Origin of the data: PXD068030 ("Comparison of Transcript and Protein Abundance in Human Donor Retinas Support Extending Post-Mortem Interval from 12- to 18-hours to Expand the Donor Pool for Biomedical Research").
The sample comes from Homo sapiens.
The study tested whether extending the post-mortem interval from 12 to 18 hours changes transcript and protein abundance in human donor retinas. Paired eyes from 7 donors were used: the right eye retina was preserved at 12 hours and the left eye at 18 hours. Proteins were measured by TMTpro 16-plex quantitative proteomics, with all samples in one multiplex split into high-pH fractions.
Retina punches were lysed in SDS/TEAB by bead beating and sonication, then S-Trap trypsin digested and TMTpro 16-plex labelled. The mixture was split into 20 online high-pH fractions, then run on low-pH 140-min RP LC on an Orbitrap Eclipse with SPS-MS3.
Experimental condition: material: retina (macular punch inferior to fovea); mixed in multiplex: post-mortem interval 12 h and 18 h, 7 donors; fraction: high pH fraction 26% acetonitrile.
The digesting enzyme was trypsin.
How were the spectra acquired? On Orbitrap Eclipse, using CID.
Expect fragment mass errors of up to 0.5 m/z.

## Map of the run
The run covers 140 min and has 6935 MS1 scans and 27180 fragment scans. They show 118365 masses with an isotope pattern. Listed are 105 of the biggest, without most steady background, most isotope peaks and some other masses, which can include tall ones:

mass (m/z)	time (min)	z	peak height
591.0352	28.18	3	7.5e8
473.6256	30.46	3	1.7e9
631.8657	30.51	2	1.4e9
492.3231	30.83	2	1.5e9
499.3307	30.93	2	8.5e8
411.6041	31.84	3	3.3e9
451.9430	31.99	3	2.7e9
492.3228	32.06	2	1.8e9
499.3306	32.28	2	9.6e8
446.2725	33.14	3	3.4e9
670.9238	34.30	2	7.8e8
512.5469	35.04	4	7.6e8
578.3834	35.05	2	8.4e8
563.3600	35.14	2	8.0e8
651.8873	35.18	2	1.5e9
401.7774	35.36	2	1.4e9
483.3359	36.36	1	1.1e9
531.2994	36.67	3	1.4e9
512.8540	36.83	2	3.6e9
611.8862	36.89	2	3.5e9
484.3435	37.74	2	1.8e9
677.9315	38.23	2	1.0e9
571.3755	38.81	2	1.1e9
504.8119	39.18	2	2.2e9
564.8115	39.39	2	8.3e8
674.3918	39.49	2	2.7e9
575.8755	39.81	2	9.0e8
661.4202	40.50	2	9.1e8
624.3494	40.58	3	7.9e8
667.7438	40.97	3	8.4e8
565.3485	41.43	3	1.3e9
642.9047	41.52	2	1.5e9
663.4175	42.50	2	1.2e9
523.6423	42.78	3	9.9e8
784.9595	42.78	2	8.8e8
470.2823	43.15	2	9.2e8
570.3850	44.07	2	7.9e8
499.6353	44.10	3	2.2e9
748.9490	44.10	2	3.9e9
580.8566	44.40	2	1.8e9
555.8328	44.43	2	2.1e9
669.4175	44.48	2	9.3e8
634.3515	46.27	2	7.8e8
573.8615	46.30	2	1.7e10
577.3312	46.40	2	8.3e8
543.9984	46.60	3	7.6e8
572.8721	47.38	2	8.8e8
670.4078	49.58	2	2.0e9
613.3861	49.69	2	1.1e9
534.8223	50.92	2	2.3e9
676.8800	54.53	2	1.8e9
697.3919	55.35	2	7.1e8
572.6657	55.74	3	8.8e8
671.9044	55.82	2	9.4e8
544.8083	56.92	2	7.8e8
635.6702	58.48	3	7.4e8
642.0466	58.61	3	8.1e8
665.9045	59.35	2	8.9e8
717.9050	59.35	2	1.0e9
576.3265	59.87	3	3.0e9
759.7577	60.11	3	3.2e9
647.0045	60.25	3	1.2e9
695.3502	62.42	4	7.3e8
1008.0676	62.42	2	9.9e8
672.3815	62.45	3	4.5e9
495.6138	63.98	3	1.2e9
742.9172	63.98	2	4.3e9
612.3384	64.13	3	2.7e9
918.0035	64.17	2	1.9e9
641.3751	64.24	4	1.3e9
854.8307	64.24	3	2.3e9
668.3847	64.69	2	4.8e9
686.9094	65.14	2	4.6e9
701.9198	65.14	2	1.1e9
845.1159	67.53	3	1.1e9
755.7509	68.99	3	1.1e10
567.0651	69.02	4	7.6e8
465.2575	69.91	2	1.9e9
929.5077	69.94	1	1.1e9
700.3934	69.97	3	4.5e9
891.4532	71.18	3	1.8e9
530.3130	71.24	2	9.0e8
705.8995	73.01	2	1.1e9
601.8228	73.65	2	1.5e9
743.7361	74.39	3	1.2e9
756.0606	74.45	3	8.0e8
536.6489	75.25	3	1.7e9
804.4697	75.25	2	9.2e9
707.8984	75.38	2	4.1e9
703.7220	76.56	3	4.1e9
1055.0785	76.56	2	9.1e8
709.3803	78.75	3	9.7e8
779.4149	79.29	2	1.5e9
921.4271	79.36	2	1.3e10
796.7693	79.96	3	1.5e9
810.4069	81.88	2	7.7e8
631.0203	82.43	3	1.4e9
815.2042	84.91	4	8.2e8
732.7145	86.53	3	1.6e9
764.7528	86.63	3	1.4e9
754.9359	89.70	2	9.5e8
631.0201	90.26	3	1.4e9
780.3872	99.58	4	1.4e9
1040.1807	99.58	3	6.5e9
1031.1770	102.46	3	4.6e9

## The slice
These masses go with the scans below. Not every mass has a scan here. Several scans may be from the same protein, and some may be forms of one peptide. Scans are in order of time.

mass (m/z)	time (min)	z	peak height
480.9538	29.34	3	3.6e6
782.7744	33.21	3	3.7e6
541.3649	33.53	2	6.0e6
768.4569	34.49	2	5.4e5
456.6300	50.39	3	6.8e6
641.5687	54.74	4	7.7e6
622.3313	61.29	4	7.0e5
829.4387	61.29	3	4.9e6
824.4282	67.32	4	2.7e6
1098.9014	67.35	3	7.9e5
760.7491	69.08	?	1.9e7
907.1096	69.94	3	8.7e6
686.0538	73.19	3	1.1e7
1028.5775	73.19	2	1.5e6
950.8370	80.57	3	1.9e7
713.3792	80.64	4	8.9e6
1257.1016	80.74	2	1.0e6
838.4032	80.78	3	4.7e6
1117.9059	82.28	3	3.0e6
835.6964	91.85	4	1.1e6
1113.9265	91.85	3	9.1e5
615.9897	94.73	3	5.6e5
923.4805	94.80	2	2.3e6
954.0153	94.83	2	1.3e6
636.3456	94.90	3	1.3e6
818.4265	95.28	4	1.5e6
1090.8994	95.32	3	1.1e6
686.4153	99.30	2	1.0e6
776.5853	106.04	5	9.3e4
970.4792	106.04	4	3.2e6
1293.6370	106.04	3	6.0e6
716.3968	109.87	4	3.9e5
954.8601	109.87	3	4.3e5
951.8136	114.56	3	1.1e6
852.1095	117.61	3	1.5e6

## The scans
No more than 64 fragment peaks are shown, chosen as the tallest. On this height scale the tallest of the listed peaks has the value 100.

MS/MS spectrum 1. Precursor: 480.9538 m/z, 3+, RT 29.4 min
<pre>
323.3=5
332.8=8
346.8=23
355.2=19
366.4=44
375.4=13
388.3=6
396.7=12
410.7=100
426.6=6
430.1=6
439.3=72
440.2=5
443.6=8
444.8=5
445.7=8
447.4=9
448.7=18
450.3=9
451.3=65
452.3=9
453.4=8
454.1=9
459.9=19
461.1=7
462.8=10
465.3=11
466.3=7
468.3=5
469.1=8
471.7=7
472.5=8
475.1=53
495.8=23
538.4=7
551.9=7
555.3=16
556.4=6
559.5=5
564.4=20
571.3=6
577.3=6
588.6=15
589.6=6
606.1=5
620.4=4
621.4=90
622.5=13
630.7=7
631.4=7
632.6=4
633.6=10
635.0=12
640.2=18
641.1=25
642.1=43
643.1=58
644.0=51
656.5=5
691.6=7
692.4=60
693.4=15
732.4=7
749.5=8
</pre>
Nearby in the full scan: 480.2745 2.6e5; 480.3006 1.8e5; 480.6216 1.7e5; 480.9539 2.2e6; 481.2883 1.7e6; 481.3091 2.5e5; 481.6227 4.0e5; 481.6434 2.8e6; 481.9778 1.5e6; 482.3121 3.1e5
Top hit: [TMTpro]-MQGQGALK[TMTpro]
P(correct): 0.90
Interpreted peaks: 410.7 (y(5)^2+); 621.4 (b(3)); 439.3 (y(6)^2+ or b(6)^2+); 451.3 (y(1)); 692.4 (y(4)); 475.1 (precursor-18^3+); 366.4 (b(4)-18^2+); 495.8 (b(7)^2+); 346.8 (y(4)^2+); 564.4 (y(2)); 693.4 (y(4) 13C); 622.5 (b(3) 13C); 375.4 (b(4)^2+); 452.3 (y(1) 13C)

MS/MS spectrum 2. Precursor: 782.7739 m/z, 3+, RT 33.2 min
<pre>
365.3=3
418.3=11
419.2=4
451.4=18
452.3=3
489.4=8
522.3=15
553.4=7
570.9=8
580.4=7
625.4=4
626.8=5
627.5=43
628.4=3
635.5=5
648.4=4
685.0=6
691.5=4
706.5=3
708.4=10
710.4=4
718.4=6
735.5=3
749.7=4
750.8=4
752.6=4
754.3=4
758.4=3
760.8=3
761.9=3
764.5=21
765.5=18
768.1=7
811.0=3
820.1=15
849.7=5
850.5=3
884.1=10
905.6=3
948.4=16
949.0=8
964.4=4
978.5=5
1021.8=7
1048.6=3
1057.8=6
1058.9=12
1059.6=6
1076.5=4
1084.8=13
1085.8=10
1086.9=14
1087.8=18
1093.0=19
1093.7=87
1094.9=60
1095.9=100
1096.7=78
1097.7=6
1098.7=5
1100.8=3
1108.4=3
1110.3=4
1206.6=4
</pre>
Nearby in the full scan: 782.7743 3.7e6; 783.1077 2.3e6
Top hit: [TMTpro]-NTQSNEDLK[TMTpro]QEK[TMTpro]
P(correct): 0.99
Interpreted peaks: 1093.7 (b(7)); 1094.9 (b(7) 13C); 627.5 (y(5)^2+); 451.4 (y(1)); 948.4 (b(11)^2+); 820.1 (b(9)^2+); 884.1 (b(10)^2+); 708.4 (y(3)); 580.4 (y(2)); 685.0 (y(6)^2+); 718.4 (b(4)-17); 978.5 (b(6)); 1206.6 (b(8)); 648.4 (b(3)); 735.5 (b(4)); 452.3 (y(1) 13C)

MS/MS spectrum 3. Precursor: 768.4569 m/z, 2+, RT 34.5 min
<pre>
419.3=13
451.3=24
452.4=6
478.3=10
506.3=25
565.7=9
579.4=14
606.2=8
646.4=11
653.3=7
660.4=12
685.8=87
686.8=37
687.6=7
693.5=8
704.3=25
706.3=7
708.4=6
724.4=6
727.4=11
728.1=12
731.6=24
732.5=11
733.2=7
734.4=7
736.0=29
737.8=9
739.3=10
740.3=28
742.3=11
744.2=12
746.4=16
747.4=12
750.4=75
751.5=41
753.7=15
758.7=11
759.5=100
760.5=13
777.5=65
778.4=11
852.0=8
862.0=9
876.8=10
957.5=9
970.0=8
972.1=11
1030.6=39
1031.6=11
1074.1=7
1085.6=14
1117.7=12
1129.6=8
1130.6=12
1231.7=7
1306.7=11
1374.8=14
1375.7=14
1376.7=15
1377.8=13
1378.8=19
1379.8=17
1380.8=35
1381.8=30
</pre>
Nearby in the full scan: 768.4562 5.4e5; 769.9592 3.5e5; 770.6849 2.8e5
Top hit: [TMTpro]-NSPGVPTGAK[TMTpro]
P(correct): 0.99
Interpreted peaks: 759.5 (precursor-18^2+); 777.5 (y(5)); 1030.6 (y(8)); 506.3 (b(2)); 451.3 (y(1)); 1085.6 (b(9)); 579.4 (y(3)); 419.3 (b(1)); 1117.7 (y(9)); 660.4 (b(4)); 1031.6 (y(8) 13C); 778.4 (y(5) 13C); 742.3 (b(5)-17); 478.3 (a(2)); 957.5 (b(7)); 452.4 (y(1) 13C)

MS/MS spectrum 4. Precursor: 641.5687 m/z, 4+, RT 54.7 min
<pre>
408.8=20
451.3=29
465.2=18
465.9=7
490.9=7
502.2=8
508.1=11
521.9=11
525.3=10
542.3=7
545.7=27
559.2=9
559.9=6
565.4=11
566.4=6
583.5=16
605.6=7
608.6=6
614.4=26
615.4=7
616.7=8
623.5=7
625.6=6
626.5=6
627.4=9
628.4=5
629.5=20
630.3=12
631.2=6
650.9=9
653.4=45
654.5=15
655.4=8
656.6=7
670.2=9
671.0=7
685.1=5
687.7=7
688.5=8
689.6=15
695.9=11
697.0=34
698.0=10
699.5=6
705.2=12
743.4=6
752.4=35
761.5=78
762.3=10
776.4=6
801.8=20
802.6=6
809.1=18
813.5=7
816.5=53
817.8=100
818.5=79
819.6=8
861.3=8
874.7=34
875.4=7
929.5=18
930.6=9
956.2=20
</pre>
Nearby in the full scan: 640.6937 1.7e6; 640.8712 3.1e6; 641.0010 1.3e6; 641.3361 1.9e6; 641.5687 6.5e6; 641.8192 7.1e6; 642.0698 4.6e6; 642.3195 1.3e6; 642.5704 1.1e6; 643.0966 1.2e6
Top hit: [TMTpro]-GYQYILEC[Carbamidomethyl]DHHGGDYK[TMTpro]
P(correct): 0.99
Interpreted peaks: 817.8 (y(11)^2+); 761.5 (y(10)^2+); 816.5 (b(4)); 653.4 (b(3)); 874.7 (y(12)^2+); 697.0 (y(9)^2+); 451.3 (y(1)); 614.4 (y(2)); 956.2 (y(13)^2+); 929.5 (b(5)); 654.5 (b(3) 13C); 525.3 (b(2)); 930.6 (b(5) 13C); 615.4 (y(2) 13C)

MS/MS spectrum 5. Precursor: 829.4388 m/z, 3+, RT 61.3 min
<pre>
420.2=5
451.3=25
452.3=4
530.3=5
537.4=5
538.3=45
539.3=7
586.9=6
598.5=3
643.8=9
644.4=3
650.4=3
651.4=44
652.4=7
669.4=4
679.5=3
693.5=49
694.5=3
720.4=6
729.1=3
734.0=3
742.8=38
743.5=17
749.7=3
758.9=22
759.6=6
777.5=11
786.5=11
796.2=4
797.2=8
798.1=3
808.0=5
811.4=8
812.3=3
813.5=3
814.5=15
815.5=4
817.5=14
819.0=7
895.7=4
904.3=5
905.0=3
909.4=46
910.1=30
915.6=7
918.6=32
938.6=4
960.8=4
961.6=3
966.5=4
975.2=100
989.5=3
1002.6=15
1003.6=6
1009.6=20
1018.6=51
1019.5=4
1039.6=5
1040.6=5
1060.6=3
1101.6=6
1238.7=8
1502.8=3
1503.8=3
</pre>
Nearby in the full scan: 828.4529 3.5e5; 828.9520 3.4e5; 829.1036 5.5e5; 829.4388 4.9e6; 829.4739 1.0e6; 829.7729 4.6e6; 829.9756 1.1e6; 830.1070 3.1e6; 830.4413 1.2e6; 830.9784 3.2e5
Top hit: [TMTpro]-HDSGDQDINVVSTYISK[TMTpro]
P(correct): 0.99
Interpreted peaks: 975.2 (b(15)^2+); 1018.6 (b(16)^2+); 693.5 (b(10)^2+); 909.4 (b(14)-18^2+); 538.3 (y(2)); 651.4 (y(3)); 742.8 (b(11)^2+); 918.6 (b(14)^2+); 451.3 (y(1)); 1009.6 (b(16)-18^2+); 1002.6 (y(6)); 814.5 (y(4)); 786.5 (b(12)^2+); 777.5 (b(12)-18^2+); 643.8 (b(9)^2+); 652.4 (y(3) 13C); 915.6 (y(5)); 1101.6 (y(7)); 1003.6 (y(6) 13C); 586.9 (b(8)^2+); 530.3 (b(7)^2+); 452.3 (y(1) 13C); 815.5 (y(4) 13C); 644.4 (b(3))

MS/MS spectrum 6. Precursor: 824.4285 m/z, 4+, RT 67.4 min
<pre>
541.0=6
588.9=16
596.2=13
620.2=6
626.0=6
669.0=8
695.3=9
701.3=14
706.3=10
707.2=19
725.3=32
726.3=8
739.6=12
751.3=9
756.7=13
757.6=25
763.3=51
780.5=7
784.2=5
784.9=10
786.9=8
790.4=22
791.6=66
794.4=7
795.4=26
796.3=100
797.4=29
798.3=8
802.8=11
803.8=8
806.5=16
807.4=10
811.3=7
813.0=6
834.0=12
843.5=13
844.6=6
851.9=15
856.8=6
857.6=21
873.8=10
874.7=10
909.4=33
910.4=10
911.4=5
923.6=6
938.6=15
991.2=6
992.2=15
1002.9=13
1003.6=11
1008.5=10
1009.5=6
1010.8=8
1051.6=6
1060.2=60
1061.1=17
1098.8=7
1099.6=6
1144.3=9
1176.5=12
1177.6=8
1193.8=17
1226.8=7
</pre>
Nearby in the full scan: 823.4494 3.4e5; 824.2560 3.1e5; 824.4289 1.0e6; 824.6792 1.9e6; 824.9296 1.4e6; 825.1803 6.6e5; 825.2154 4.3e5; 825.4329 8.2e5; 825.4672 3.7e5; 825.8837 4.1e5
Top hit: [TMTpro]-IGPPSSPSATDK[TMTpro]EENPAVLAENC[Carbamidomethyl]FR
P(correct): 0.99
Interpreted peaks: 796.3 (y(6)); 1060.2 (b(15)^2+); 909.4 (y(7)); 725.3 (y(5)); 797.4 (y(6) 13C); 1193.8 (b(18)^2+); 588.9 (y(10)^2+); 938.6 (b(13)^2+); 843.5 (b(6)); 596.2 (y(4)); 1176.5 (y(10)); 1008.5 (y(8)); 910.4 (y(7) 13C); 1144.3 (b(17)^2+); 726.3 (y(5) 13C); 1177.6 (y(10) 13C); 1226.8 (y(19)^2+); 844.6 (b(6) 13C); 991.2 (y(14)^2+)

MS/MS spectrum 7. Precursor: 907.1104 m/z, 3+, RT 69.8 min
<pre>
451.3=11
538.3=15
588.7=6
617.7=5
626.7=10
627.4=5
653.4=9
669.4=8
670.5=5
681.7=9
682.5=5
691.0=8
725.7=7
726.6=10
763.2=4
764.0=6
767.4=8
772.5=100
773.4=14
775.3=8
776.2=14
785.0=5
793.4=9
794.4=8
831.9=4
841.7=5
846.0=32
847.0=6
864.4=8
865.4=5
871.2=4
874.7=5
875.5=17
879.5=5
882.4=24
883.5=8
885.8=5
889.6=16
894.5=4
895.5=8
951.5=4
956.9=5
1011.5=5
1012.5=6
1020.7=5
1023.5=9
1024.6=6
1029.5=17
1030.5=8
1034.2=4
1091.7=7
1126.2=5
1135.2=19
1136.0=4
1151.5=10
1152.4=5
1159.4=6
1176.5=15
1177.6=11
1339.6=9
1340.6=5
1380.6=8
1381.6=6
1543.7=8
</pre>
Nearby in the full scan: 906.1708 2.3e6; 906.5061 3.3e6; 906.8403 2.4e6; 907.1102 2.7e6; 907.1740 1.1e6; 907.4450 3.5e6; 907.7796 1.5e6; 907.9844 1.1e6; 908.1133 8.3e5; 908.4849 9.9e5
Top hit: [TMTpro]-QSC[Carbamidomethyl]ITEQTQYFFDNDSK[TMTpro]
P(correct): 0.99
Interpreted peaks: 772.5 (b(10)^2+); 846.0 (b(11)^2+); 882.4 (y(5)); 1135.2 (b(16)^2+ or y(16)-18^2+); 1029.5 (y(6)); 1176.5 (y(7)); 538.3 (y(2)); 1177.6 (y(7) 13C); 451.3 (y(1)); 626.7 (b(8)^2+); 1151.5 (b(7)); 793.4 (b(4)); 1023.5 (b(6)); 653.4 (y(3)); 1339.6 (y(8)); 767.4 (y(4)); 1380.6 (b(9)); 691.0 (b(9)^2+); 883.5 (y(5) 13C); 864.4 (y(5)-18); 1543.7 (b(10)); 1030.5 (y(6) 13C); 1381.6 (b(9) 13C); 1012.5 (y(6)-17); 1024.6 (b(6) 13C); 785.0 (y(10)^2+); 1152.4 (b(7) 13C); 1340.6 (y(8) 13C); 1020.7 (y(14)^2+); 894.5 (b(5))

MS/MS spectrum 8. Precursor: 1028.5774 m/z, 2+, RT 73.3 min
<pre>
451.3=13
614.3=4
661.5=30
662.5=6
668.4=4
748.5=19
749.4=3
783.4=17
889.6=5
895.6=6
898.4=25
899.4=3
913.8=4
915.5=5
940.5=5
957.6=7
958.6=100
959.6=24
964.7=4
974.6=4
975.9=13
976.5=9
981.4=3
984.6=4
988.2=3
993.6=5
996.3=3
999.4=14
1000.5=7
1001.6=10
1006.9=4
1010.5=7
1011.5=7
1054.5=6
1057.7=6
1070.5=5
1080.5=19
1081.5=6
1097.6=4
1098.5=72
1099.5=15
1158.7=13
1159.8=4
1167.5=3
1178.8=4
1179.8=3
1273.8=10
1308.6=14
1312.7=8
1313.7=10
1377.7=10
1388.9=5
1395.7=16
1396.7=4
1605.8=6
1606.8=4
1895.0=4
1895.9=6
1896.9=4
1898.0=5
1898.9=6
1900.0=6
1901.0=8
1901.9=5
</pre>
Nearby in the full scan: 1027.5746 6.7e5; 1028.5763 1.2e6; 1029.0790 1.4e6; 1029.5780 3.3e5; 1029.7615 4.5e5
Top hit: [TMTpro]-SFEDDTVPLSPLK[TMTpro]
P(correct): 0.99
Interpreted peaks: 958.6 (y(6)); 1098.5 (b(7)); 661.5 (y(3)); 898.4 (b(5)); 959.6 (y(6) 13C); 1080.5 (b(7)-18); 748.5 (y(4)); 783.4 (b(4)); 1395.7 (b(10)); 1099.5 (b(7) 13C); 1308.6 (b(9)); 999.4 (b(6)); 451.3 (y(1)); 1158.7 (y(8)); 1273.8 (y(9)); 1377.7 (b(10)-18); 1000.5 (b(6) 13C); 1605.8 (b(12)); 1057.7 (y(7)); 662.5 (y(3) 13C); 1388.9 (y(10)); 1070.5 (a(7)); 940.5 (y(6)-18); 1396.7 (b(10) 13C); 1606.8 (b(12) 13C); 1159.8 (y(8) 13C); 668.4 (b(3)); 981.4 (b(6)-18); 749.4 (y(4) 13C); 1167.5 (a(8)); 899.4 (b(5) 13C)

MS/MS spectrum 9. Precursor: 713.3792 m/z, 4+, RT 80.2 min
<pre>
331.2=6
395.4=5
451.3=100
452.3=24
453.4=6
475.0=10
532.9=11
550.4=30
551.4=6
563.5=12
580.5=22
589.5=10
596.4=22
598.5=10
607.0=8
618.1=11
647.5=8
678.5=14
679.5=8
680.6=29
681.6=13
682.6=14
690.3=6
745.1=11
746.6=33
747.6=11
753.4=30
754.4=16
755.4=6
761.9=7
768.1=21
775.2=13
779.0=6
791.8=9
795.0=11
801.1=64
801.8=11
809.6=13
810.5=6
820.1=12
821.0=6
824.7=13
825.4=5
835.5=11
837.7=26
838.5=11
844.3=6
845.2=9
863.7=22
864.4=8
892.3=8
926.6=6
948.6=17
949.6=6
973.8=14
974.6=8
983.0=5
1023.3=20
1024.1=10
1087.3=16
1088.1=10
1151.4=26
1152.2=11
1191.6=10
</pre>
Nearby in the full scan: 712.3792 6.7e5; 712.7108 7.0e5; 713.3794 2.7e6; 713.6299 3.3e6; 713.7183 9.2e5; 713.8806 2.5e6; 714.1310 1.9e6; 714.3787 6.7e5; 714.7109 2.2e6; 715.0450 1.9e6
Top hit: THTQDAVPLTLGQEFSGYVQQVK[TMTpro]
P(correct): 0.99
Interpreted peaks: 451.3 (y(1)); 746.6 (b(14)^2+); 753.4 (b(7)); 550.4 (y(2)); 680.6 (y(9)^2+); 1151.4 (b(21)^2+); 837.7 (y(12)^2+); 452.3 (y(1) 13C); 580.5 (b(11)-18^2+); 863.7 (b(16)^2+); 1023.3 (b(19)^2+); 754.4 (b(7) 13C); 1087.3 (b(20)^2+); 678.5 (y(3)); 973.8 (b(18)^2+); 563.5 (y(7)^2+); 820.1 (b(15)^2+); 745.1 (y(10)^2+); 618.1 (b(12)^2+); 532.9 (b(10)^2+); 589.5 (b(11)^2+); 607.0 (y(8)^2+); 679.5 (y(3) 13C); 892.3 (b(17)^2+); 551.4 (y(2) 13C)

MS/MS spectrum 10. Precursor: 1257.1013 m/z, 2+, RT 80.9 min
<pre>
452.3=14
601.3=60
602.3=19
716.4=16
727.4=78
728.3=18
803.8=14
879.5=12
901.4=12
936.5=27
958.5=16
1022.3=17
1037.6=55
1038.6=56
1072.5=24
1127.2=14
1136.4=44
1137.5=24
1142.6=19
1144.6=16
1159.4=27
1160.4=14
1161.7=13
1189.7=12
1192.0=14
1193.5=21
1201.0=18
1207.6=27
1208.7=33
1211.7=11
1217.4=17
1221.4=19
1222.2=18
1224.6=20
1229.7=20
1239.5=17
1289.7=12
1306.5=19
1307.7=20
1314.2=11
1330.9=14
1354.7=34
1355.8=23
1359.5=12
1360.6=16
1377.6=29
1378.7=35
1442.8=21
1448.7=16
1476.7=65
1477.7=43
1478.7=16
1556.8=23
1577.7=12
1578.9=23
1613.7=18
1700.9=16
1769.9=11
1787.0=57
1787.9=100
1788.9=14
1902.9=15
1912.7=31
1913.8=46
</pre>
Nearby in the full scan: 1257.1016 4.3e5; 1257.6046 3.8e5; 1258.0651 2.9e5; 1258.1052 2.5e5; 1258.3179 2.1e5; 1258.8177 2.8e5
Top hit: [TMTpro]-FC[Carbamidomethyl]DSSGNSFAVTGYDLAEIR
P(correct): 0.99
Interpreted peaks: 727.4 (b(3)); 1476.7 (b(11)); 601.3 (y(5)); 1787.0 (y(17)); 1037.6 (y(9)); 1136.4 (y(10)); 1477.7 (b(11) 13C); 1354.7 (y(12)); 1912.7 (b(15)); 1377.6 (b(10)); 1207.6 (y(11)); 936.5 (y(8)); 1159.4 (b(8)); 1072.5 (b(7)); 1137.5 (y(10) 13C); 1355.8 (y(12) 13C); 1142.6 (b(8)-17); 1306.5 (b(9)); 602.3 (y(5) 13C); 728.3 (b(3) 13C); 1360.6 (b(10)-17); 716.4 (y(6)); 1448.7 (a(11)); 958.5 (b(6)); 1160.4 (b(8) 13C); 452.3 (b(1)); 1359.5 (b(10)-18); 901.4 (b(5)); 879.5 (y(7)); 1289.7 (b(9)-17); 1577.7 (b(12)); 1769.9 (y(17)-17)

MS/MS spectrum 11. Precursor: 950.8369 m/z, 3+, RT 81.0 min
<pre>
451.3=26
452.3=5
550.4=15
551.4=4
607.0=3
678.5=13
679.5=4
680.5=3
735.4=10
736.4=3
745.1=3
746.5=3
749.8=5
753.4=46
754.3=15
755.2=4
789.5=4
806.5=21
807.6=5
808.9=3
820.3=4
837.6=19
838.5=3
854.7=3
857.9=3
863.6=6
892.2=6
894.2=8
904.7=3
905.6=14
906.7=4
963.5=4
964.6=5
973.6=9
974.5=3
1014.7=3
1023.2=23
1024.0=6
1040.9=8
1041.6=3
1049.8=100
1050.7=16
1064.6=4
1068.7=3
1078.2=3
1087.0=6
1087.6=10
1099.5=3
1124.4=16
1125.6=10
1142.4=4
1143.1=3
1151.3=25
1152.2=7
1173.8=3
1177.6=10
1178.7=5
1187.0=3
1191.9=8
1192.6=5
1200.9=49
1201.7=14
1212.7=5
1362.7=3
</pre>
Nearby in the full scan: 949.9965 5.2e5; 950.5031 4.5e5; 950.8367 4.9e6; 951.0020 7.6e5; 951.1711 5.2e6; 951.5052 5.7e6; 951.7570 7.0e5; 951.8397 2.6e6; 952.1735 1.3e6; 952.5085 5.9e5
The same neutral mass as scan 9, in a different charge state. The peaks in common include that scan's b(19)^2+, b(20)^2+, b(21)^2+, y(1), y(2), y(3), y(8)^2+ and y(12)^2+.
Top hit: THTQDAVPLTLGQEFSGYVQQVK[TMTpro]
P(correct): 0.99
Interpreted peaks: 1049.8 (y(16)^2+); 1200.9 (b(22)^2+); 753.4 (b(7)); 451.3 (y(1)); 1151.3 (b(21)^2+); 1023.2 (b(19)^2+); 806.5 (y(4)); 837.6 (y(12)^2+); 754.3 (b(7) 13C); 550.4 (y(2)); 905.6 (y(5)); 678.5 (y(3)); 735.4 (b(7)-18); 1177.6 (b(11)); 973.6 (b(18)^2+); 1191.9 (b(22)-18^2+ or y(19)^2+); 894.2 (y(13)^2+); 1087.0 (b(20)^2+); 863.6 (b(16)^2+); 1212.7 (y(8)); 1178.7 (b(11) 13C); 807.6 (y(4) 13C); 452.3 (y(1) 13C); 906.7 (y(5) 13C); 789.5 (y(4)-17); 551.4 (y(2) 13C); 963.5 (b(9)); 679.5 (y(3) 13C); 1064.6 (b(10)); 746.5 (b(14)^2+); 1068.7 (y(6)); 607.0 (y(8)^2+); 808.9 (y(11)^2+); 1362.7 (b(13))

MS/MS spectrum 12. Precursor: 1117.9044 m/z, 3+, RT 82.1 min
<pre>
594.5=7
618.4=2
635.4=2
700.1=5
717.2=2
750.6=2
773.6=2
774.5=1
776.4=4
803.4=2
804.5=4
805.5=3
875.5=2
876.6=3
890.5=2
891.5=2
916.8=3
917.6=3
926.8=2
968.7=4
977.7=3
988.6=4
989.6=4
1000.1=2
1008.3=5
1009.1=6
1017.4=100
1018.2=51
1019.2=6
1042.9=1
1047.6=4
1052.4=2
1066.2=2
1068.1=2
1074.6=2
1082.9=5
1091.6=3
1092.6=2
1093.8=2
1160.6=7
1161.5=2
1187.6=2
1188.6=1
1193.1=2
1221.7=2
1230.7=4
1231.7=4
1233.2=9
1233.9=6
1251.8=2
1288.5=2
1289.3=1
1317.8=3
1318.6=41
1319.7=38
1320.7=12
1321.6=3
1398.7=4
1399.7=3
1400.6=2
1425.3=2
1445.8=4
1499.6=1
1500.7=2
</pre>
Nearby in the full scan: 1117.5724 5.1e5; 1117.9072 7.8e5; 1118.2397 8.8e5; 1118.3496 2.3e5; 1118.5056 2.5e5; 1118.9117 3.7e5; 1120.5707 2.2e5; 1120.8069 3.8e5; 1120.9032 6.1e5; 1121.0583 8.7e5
Top hit: [TMTpro]-ENLDPSNLMPPPN[Deamidated]QTPAPDQPFALSTVR
P(correct): 0.50
Next best: [TMTpro]-ENLDPSNLMPPPNQ[Deamidated]TPAPDQPFALSTVR (prob. 0.15); [TMTpro]-ENLDPSNLMPPPNQTPAPDQPFALSTVR isolated at M+1 (prob. 0.05); [TMTpro]-ENLDPSN[Deamidated]LMPPPNQTPAPDQPFALSTVR (prob. 0.05)
Interpreted peaks, taking the likeliest candidate: 1017.4 (y(19)^2+); 1318.6 (b(9)); 1319.7 (b(9) 13C); 1445.8 (b(24)^2+); 1230.7 (y(11))

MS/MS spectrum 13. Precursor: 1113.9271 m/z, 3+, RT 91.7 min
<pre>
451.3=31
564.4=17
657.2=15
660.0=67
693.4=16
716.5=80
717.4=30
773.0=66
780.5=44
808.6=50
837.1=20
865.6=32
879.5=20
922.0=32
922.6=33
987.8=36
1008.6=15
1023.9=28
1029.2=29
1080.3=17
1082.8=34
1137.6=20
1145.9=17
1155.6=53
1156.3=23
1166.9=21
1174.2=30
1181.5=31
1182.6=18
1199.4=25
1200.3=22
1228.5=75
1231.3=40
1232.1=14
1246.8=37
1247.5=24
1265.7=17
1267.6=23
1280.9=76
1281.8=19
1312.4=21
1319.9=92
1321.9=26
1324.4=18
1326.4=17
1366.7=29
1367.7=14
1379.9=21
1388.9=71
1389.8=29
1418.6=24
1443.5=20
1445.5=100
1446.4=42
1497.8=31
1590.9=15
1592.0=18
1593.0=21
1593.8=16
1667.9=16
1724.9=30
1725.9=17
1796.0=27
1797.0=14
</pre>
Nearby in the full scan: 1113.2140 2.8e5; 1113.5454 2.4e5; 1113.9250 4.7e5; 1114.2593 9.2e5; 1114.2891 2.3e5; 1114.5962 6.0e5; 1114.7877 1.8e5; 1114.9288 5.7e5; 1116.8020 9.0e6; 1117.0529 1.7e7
Top hit: [TMTpro]-SIPDTYAEHLIAGGLMTQEEVSEIK[TMTpro]
P(correct): 0.99
Interpreted peaks: 1445.5 (b(24)^2+); 716.5 (b(10)^2+); 1280.9 (b(21)^2+); 1388.9 (b(23)^2+); 660.0 (b(9)^2+); 773.0 (b(11)^2+); 808.6 (b(12)^2+); 780.5 (y(4)); 1231.3 (b(20)^2+); 987.8 (b(16)^2+); 865.6 (b(14)^2+); 922.0 (b(15)^2+); 1497.8 (y(10)); 1181.5 (b(8)); 451.3 (y(1)); 1724.9 (y(13)); 1029.2 (b(17)-18^2+); 1366.7 (y(9)); 1796.0 (y(14)); 1418.6 (y(23)^2+); 1379.9 (b(23)-18^2+); 1166.9 (b(19)^2+); 1312.4 (y(21)^2+); 879.5 (y(5)); 1137.6 (y(7)); 837.1 (b(13)^2+); 1182.6 (b(8) 13C); 1324.4 (b(22)^2+); 1725.9 (y(13) 13C); 1265.7 (y(8)); 1080.3 (y(17)^2+); 564.4 (y(2)); 693.4 (y(3)); 1667.9 (y(12)); 1008.6 (y(6)); 1367.7 (y(9) 13C); 1797.0 (y(14) 13C)

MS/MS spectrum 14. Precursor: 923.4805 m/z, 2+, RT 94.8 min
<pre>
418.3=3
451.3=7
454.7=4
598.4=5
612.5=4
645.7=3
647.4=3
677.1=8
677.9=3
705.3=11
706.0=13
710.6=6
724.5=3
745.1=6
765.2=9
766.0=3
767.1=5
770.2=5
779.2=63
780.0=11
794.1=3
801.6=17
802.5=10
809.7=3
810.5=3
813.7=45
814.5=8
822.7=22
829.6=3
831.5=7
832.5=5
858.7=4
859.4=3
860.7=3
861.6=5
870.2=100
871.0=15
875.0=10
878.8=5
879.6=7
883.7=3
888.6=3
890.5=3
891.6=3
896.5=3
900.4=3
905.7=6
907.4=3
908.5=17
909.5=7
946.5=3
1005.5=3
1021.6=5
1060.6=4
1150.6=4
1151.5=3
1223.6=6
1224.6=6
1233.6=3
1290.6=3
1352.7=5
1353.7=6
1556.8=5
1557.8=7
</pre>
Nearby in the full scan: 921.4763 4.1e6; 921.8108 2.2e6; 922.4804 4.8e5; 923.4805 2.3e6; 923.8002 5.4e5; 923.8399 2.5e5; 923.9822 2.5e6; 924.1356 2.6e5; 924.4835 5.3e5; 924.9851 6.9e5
Top hit: [TMTpro]-LTQALDNYEGFSLA
P(correct): 0.90
Interpreted peaks: 813.7 (b(5)-18); 831.5 (b(5)); 1223.6 (b(8)); 1556.8 (b(11)); 1352.7 (b(9)); 832.5 (b(5) 13C); 1060.6 (b(7)); 647.4 (b(3)); 418.3 (b(1)); 946.5 (b(6)); 900.4 (y(8))

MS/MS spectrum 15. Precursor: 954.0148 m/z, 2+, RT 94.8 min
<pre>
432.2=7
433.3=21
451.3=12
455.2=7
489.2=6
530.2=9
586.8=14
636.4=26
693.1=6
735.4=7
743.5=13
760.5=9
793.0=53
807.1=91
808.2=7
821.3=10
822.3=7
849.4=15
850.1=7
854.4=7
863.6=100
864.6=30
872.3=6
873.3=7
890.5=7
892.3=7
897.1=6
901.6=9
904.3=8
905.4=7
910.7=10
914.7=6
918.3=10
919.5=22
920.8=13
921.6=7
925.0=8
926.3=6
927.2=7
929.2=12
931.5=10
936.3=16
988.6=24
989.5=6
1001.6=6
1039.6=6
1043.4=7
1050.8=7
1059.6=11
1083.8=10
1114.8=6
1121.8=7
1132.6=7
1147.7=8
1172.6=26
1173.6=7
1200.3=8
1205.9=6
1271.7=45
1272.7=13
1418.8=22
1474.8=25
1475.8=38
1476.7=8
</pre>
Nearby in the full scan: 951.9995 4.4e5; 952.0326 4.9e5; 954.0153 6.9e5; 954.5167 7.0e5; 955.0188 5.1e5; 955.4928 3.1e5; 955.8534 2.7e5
Top hit: [TMTpro]-QPTELDALVFGHLY
P(correct): 0.99
Interpreted peaks: 863.6 (b(13)^2+); 807.1 (b(12)^2+); 1271.7 (b(9)); 1475.8 (b(11)); 636.4 (y(5)); 1172.6 (b(8)); 1474.8 (y(13)); 988.6 (b(6)); 919.5 (y(8)); 1418.8 (b(10)); 433.3 (b(1)); 1272.7 (b(9) 13C); 743.5 (b(4)-17); 1059.6 (b(7)); 760.5 (b(4)); 530.2 (b(2)); 1147.7 (y(10)); 1476.7 (b(11) 13C); 735.4 (y(6)); 1173.6 (b(8) 13C); 432.2 (y(3)); 489.2 (y(4)); 989.5 (b(6) 13C)

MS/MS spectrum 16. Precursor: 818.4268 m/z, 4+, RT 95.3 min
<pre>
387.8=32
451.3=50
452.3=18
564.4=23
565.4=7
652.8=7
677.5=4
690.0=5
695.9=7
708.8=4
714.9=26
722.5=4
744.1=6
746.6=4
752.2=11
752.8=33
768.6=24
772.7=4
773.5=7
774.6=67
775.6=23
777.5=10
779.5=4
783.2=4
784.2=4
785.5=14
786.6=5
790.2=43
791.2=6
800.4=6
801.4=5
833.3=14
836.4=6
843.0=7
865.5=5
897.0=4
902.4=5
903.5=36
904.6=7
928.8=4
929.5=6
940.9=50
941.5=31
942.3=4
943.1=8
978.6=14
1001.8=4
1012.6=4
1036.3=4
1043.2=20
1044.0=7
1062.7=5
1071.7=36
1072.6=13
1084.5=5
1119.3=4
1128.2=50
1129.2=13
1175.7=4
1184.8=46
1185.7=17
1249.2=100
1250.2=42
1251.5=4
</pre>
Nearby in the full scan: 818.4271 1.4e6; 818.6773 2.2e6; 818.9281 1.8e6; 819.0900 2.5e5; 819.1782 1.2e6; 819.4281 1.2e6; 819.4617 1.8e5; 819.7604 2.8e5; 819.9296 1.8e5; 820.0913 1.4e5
Top hit: [TMTpro]-YDAM[Oxidation]ALGNHEFDN[Deamidated]GVEGLIEPLLK[TMTpro]
P(correct): 0.95
Interpreted peaks: 1249.2 (b(20)^2+); 774.6 (y(4)); 451.3 (y(1)); 1128.2 (b(18)^2+); 1184.8 (b(19)^2+); 903.5 (y(5)); 1071.7 (b(17)^2+); 387.8 (y(4)^2+); 564.4 (y(2)); 775.6 (y(4) 13C); 1043.2 (b(16)^2+); 452.3 (y(1) 13C); 978.6 (b(15)^2+); 904.6 (y(5) 13C); 565.4 (y(2) 13C); 677.5 (y(3))

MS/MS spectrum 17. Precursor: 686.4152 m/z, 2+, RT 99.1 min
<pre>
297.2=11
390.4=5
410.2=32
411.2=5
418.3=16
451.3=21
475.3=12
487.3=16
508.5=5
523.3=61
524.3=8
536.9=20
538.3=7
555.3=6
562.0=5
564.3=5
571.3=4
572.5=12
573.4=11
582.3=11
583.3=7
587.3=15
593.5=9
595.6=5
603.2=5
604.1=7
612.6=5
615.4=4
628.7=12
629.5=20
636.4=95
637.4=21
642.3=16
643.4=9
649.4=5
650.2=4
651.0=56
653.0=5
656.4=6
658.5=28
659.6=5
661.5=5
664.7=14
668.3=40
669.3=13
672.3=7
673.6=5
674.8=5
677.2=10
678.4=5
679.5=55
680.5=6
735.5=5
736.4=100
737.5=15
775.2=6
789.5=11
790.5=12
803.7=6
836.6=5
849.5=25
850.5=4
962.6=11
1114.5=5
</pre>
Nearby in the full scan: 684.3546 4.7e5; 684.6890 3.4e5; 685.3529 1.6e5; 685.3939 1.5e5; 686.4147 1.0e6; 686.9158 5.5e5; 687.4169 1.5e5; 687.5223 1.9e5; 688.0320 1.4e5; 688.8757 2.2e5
Top hit: [TMTpro]-AFNVNAK[TMTpro]
P(correct): 0.95
Interpreted peaks: 736.4 (b(4)); 636.4 (y(3)); 523.3 (b(2)); 849.5 (y(5)); 451.3 (y(1)); 737.5 (b(4) 13C); 524.3 (b(2) 13C); 735.5 (y(4)); 850.5 (b(5))

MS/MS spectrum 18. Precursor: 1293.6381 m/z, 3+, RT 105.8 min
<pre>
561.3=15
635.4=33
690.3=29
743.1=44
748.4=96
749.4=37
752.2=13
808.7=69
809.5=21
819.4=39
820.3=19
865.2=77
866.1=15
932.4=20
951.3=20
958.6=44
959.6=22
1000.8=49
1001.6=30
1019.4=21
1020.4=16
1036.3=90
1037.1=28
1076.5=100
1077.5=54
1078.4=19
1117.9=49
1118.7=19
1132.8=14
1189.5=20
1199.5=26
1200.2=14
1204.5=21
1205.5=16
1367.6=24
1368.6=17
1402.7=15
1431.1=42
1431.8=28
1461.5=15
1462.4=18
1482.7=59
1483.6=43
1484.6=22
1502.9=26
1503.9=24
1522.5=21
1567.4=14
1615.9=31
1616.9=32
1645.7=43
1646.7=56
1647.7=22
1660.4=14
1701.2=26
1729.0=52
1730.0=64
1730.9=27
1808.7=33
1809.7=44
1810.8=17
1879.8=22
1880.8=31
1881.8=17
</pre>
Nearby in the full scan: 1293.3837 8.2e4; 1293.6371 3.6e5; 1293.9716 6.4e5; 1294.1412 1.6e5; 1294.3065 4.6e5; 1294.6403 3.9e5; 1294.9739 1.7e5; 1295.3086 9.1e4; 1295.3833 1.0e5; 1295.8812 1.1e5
Top hit: [TMTpro]-C[Carbamidomethyl]GILPISQESLLLGDVAYYDYQGSLEEQEER
P(correct): 0.99
Interpreted peaks: 1076.5 (y(9)); 748.4 (b(4)); 1036.3 (b(17)^2+); 1730.0 (b(13) 13C); 1482.7 (y(12)); 1077.5 (y(9) 13C); 1729.0 (b(13)); 1117.9 (b(18)^2+); 1000.8 (b(16)^2+); 1809.7 (y(14) 13C); 958.6 (b(6)); 1483.6 (y(12) 13C); 1645.7 (y(13)); 1431.1 (b(23)^2+); 819.4 (y(6)); 749.4 (b(4) 13C); 1808.7 (y(14)); 635.4 (b(3)); 1616.9 (b(12) 13C); 1615.9 (b(12)); 1880.8 (y(15) 13C); 690.3 (y(5)); 1199.5 (b(19)^2+); 1502.9 (b(11)); 1503.9 (b(11) 13C); 1367.6 (y(11)); 959.6 (b(6) 13C); 1879.8 (y(15)); 1019.4 (y(8)); 1204.5 (y(10)); 1189.5 (y(20)^2+); 951.3 (b(15)^2+); 932.4 (y(7)); 820.3 (y(6) 13C); 1368.6 (y(11) 13C); 1205.5 (y(10) 13C); 1020.4 (y(8) 13C); 561.3 (y(4)); 1461.5 (y(25)^2+); 1402.7 (b(22)^2+); 1132.8 (y(19)^2+); 752.2 (b(11)^2+)

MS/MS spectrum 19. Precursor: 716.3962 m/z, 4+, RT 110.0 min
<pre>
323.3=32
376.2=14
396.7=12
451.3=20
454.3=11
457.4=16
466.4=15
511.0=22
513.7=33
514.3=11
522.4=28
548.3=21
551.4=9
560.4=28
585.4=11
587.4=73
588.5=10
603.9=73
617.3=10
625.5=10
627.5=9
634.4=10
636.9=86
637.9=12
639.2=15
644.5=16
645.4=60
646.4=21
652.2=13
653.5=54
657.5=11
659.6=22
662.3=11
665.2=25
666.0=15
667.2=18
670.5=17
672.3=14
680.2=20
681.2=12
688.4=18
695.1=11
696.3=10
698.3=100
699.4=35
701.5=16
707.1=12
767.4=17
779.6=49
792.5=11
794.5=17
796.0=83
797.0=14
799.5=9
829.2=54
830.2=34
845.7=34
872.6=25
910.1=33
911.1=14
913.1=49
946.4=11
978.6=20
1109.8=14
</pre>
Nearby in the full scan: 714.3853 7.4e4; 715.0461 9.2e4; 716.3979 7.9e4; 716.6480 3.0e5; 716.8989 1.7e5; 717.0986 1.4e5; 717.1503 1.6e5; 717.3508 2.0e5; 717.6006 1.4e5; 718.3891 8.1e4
Top hit: [TMTpro]-APDELTLEVGDIVSVIDM[Oxidation]PPK[TMTpro]
P(correct): 0.99
Interpreted peaks: 796.0 (y(12)^2+); 603.9 (y(8)^2+); 645.4 (y(3)); 829.2 (b(13)^2+); 653.5 (y(9)^2+); 779.6 (b(12)^2+); 913.1 (b(15)-18^2+); 845.7 (y(13)^2+); 910.1 (y(14)^2+); 323.3 (y(3)^2+); 560.4 (y(7)^2+ or a(3)); 665.2 (b(10)^2+); 872.6 (b(14)^2+); 548.3 (y(2)); 646.4 (y(3) 13C); 978.6 (b(16)^2+); 451.3 (y(1)); 767.4 (y(11)^2+); 1109.8 (b(18)^2+); 376.2 (b(1)); 396.7 (y(4)^2+); 792.5 (y(4)); 454.3 (y(5)^2+)

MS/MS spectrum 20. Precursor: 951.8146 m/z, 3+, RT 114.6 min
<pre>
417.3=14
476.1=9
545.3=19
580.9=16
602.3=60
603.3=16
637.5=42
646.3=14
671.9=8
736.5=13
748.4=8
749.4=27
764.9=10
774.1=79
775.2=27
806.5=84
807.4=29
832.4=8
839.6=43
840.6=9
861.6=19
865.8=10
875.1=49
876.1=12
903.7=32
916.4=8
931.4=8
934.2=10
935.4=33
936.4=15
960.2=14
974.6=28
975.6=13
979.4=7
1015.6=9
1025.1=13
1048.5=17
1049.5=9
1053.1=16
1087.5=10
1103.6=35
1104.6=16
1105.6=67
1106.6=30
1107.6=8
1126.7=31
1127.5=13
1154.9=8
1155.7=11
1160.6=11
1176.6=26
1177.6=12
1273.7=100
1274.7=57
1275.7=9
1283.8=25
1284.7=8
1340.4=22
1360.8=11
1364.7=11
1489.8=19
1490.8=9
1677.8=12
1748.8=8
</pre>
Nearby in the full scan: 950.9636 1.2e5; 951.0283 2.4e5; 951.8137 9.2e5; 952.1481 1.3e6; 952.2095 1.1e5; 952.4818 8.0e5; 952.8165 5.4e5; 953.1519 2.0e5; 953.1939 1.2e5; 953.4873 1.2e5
Top hit: [TMTpro]-EGAGELLEGISEGMAGLEGFGQELR
P(correct): 0.99
Interpreted peaks: 1273.7 (b(10)); 806.5 (y(7)); 774.1 (b(13)^2+); 1105.6 (y(10)); 602.3 (y(5)); 1274.7 (b(10) 13C); 875.1 (b(15)^2+); 839.6 (b(14)^2+); 637.5 (b(10)^2+); 1103.6 (b(8)); 935.4 (y(8)); 903.7 (b(16)^2+); 1126.7 (b(20)^2+); 1106.6 (y(10) 13C); 807.4 (y(7) 13C); 974.6 (b(7)); 749.4 (y(6)); 1176.6 (y(11)); 1283.8 (b(23)^2+); 1340.4 (b(24)^2+); 861.6 (b(6)); 545.3 (y(4)); 1489.8 (b(12)); 1048.5 (y(9)); 1104.6 (b(8) 13C); 580.9 (b(9)^2+); 1053.1 (b(19)^2+); 603.3 (y(5) 13C); 936.4 (y(8) 13C); 960.2 (b(17)^2+); 417.3 (y(3)); 975.6 (b(7) 13C); 736.5 (b(12)-18^2+); 1177.6 (y(11) 13C); 1677.8 (b(14)); 1160.6 (b(9)); 1360.8 (b(11)); 1364.7 (y(13)); 764.9 (b(13)-18^2+); 1087.5 (y(10)-18); 1490.8 (b(12) 13C); 1015.6 (b(18)-18^2+); 1049.5 (y(9) 13C); 748.4 (b(5)); 931.4 (y(18)-18^2+); 1748.8 (b(15))

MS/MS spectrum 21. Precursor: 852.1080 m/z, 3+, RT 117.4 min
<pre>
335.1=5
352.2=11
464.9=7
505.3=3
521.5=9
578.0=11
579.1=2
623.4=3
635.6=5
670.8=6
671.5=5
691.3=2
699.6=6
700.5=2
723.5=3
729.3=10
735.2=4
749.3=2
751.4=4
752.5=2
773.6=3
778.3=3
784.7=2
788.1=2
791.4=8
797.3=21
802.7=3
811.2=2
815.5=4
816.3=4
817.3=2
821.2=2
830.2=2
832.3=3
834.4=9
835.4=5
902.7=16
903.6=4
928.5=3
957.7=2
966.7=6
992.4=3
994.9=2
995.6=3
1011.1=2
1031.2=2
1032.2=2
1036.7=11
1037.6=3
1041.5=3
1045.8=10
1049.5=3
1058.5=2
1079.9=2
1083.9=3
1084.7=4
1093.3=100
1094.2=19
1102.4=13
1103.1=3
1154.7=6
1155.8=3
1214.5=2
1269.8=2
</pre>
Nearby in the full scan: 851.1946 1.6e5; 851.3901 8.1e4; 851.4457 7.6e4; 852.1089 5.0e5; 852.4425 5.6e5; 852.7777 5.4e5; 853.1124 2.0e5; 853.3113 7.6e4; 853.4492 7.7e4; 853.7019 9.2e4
Top hit: [TMTpro]-AEPNVLLLDAGDQYQGTIWF
P(correct): 0.90
Interpreted peaks: 1093.3 (b(18)-18^2+); 797.3 (b(5)-18); 902.7 (b(14)^2+); 1102.4 (b(18)^2+); 578.0 (b(8)^2+); 352.2 (y(2)); 1036.7 (b(17)-18^2+); 1045.8 (b(17)^2+); 521.5 (b(7)^2+); 1154.7 (b(8)); 815.5 (b(5)); 751.4 (y(6)); 1041.5 (b(7)); 928.5 (b(6)); 505.3 (b(2)); 623.4 (y(5)); 1155.8 (b(8) 13C); 1269.8 (b(9)); 1214.5 (y(10)); 752.5 (y(6) 13C)

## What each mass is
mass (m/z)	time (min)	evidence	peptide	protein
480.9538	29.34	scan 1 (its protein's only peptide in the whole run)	[TMTpro]-MQGQGALK[TMTpro]	C18orf15 (rests on one peptide)
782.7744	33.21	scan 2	[TMTpro]-NTQSNEDLK[TMTpro]QEK[TMTpro]	GOLGA2
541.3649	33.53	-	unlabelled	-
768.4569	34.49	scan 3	[TMTpro]-NSPGVPTGAK[TMTpro]	GOLGA2
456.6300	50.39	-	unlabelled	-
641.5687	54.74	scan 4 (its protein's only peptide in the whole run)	[TMTpro]-GYQYILEC[Carbamidomethyl]DHHGGDYK[TMTpro]	CRYBA1 (rests on one peptide)
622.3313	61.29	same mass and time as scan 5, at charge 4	[TMTpro]-HDSGDQDINVVSTYISK[TMTpro]	NT5E
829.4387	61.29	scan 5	[TMTpro]-HDSGDQDINVVSTYISK[TMTpro]	NT5E
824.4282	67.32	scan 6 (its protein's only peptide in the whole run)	[TMTpro]-IGPPSSPSATDK[TMTpro]EENPAVLAENC[Carbamidomethyl]FR	EFR3A (rests on one peptide)
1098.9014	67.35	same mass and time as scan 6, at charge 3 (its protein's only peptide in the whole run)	[TMTpro]-IGPPSSPSATDK[TMTpro]EENPAVLAENC[Carbamidomethyl]FR	EFR3A (rests on one peptide)
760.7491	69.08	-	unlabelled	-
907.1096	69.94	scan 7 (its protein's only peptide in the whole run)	[TMTpro]-QSC[Carbamidomethyl]ITEQTQYFFDNDSK[TMTpro]	CACNA2D1 (rests on one peptide)
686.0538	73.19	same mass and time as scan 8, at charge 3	[TMTpro]-SFEDDTVPLSPLK[TMTpro]	ADD3
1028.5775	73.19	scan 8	[TMTpro]-SFEDDTVPLSPLK[TMTpro]	ADD3
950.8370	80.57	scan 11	THTQDAVPLTLGQEFSGYVQQVK[TMTpro]	FH
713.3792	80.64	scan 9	THTQDAVPLTLGQEFSGYVQQVK[TMTpro]	FH
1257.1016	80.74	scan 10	[TMTpro]-FC[Carbamidomethyl]DSSGNSFAVTGYDLAEIR	WDR54
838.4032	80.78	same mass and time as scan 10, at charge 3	[TMTpro]-FC[Carbamidomethyl]DSSGNSFAVTGYDLAEIR	WDR54
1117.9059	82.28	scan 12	[TMTpro]-ENLDPSNLMPPPN[Deamidated]QTPAPDQPFALSTVR (uncertain)	HCCS, if the peptide is right
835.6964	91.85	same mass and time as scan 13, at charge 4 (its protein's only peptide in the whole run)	[TMTpro]-SIPDTYAEHLIAGGLMTQEEVSEIK[TMTpro]	DHTKD1 (rests on one peptide)
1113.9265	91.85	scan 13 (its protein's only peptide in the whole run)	[TMTpro]-SIPDTYAEHLIAGGLMTQEEVSEIK[TMTpro]	DHTKD1 (rests on one peptide)
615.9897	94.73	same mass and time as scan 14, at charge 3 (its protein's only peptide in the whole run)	[TMTpro]-LTQALDNYEGFSLA	HERC3 (rests on one peptide)
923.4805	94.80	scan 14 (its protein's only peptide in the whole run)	[TMTpro]-LTQALDNYEGFSLA	HERC3 (rests on one peptide)
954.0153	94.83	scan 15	[TMTpro]-QPTELDALVFGHLY	MTX2
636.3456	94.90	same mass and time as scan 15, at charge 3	[TMTpro]-QPTELDALVFGHLY	MTX2
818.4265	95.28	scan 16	[TMTpro]-YDAM[Oxidation]ALGNHEFDN[Deamidated]GVEGLIEPLLK[TMTpro]	NT5E
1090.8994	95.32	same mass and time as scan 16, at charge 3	[TMTpro]-YDAM[Oxidation]ALGNHEFDN[Deamidated]GVEGLIEPLLK[TMTpro]	NT5E
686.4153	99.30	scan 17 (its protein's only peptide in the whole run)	[TMTpro]-AFNVNAK[TMTpro]	ZNF23 (rests on one peptide)
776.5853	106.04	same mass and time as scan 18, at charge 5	[TMTpro]-C[Carbamidomethyl]GILPISQESLLLGDVAYYDYQGSLEEQEER	ADD3
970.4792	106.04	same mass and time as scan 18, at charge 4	[TMTpro]-C[Carbamidomethyl]GILPISQESLLLGDVAYYDYQGSLEEQEER	ADD3
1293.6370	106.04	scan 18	[TMTpro]-C[Carbamidomethyl]GILPISQESLLLGDVAYYDYQGSLEEQEER	ADD3
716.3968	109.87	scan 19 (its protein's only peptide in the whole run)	[TMTpro]-APDELTLEVGDIVSVIDM[Oxidation]PPK[TMTpro]	ARHGAP32 (rests on one peptide)
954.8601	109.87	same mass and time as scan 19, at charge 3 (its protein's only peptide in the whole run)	[TMTpro]-APDELTLEVGDIVSVIDM[Oxidation]PPK[TMTpro]	ARHGAP32 (rests on one peptide)
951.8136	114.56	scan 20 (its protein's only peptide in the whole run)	[TMTpro]-EGAGELLEGISEGMAGLEGFGQELR	FHIP1B (rests on one peptide)
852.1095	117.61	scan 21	[TMTpro]-AEPNVLLLDAGDQYQGTIWF	NT5E

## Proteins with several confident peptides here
- Scans 2 and 3: 2 peptides of Golgin subfamily A member 2 (GOLGA2, Q08379). These scans cover residues 36-45 and 303-314 of its 1002 residues.
- Scans 5, 16 and 21: 3 peptides of 5'-nucleotidase (NT5E, P21589). These scans cover residues 74-93, 110-133 and 518-534 of its 574 residues.
- Scans 8 and 18: 2 peptides of Gamma-adducin (ADD3, Q9UEY8). These scans cover residues 245-275 and 414-426 of its 706 residues.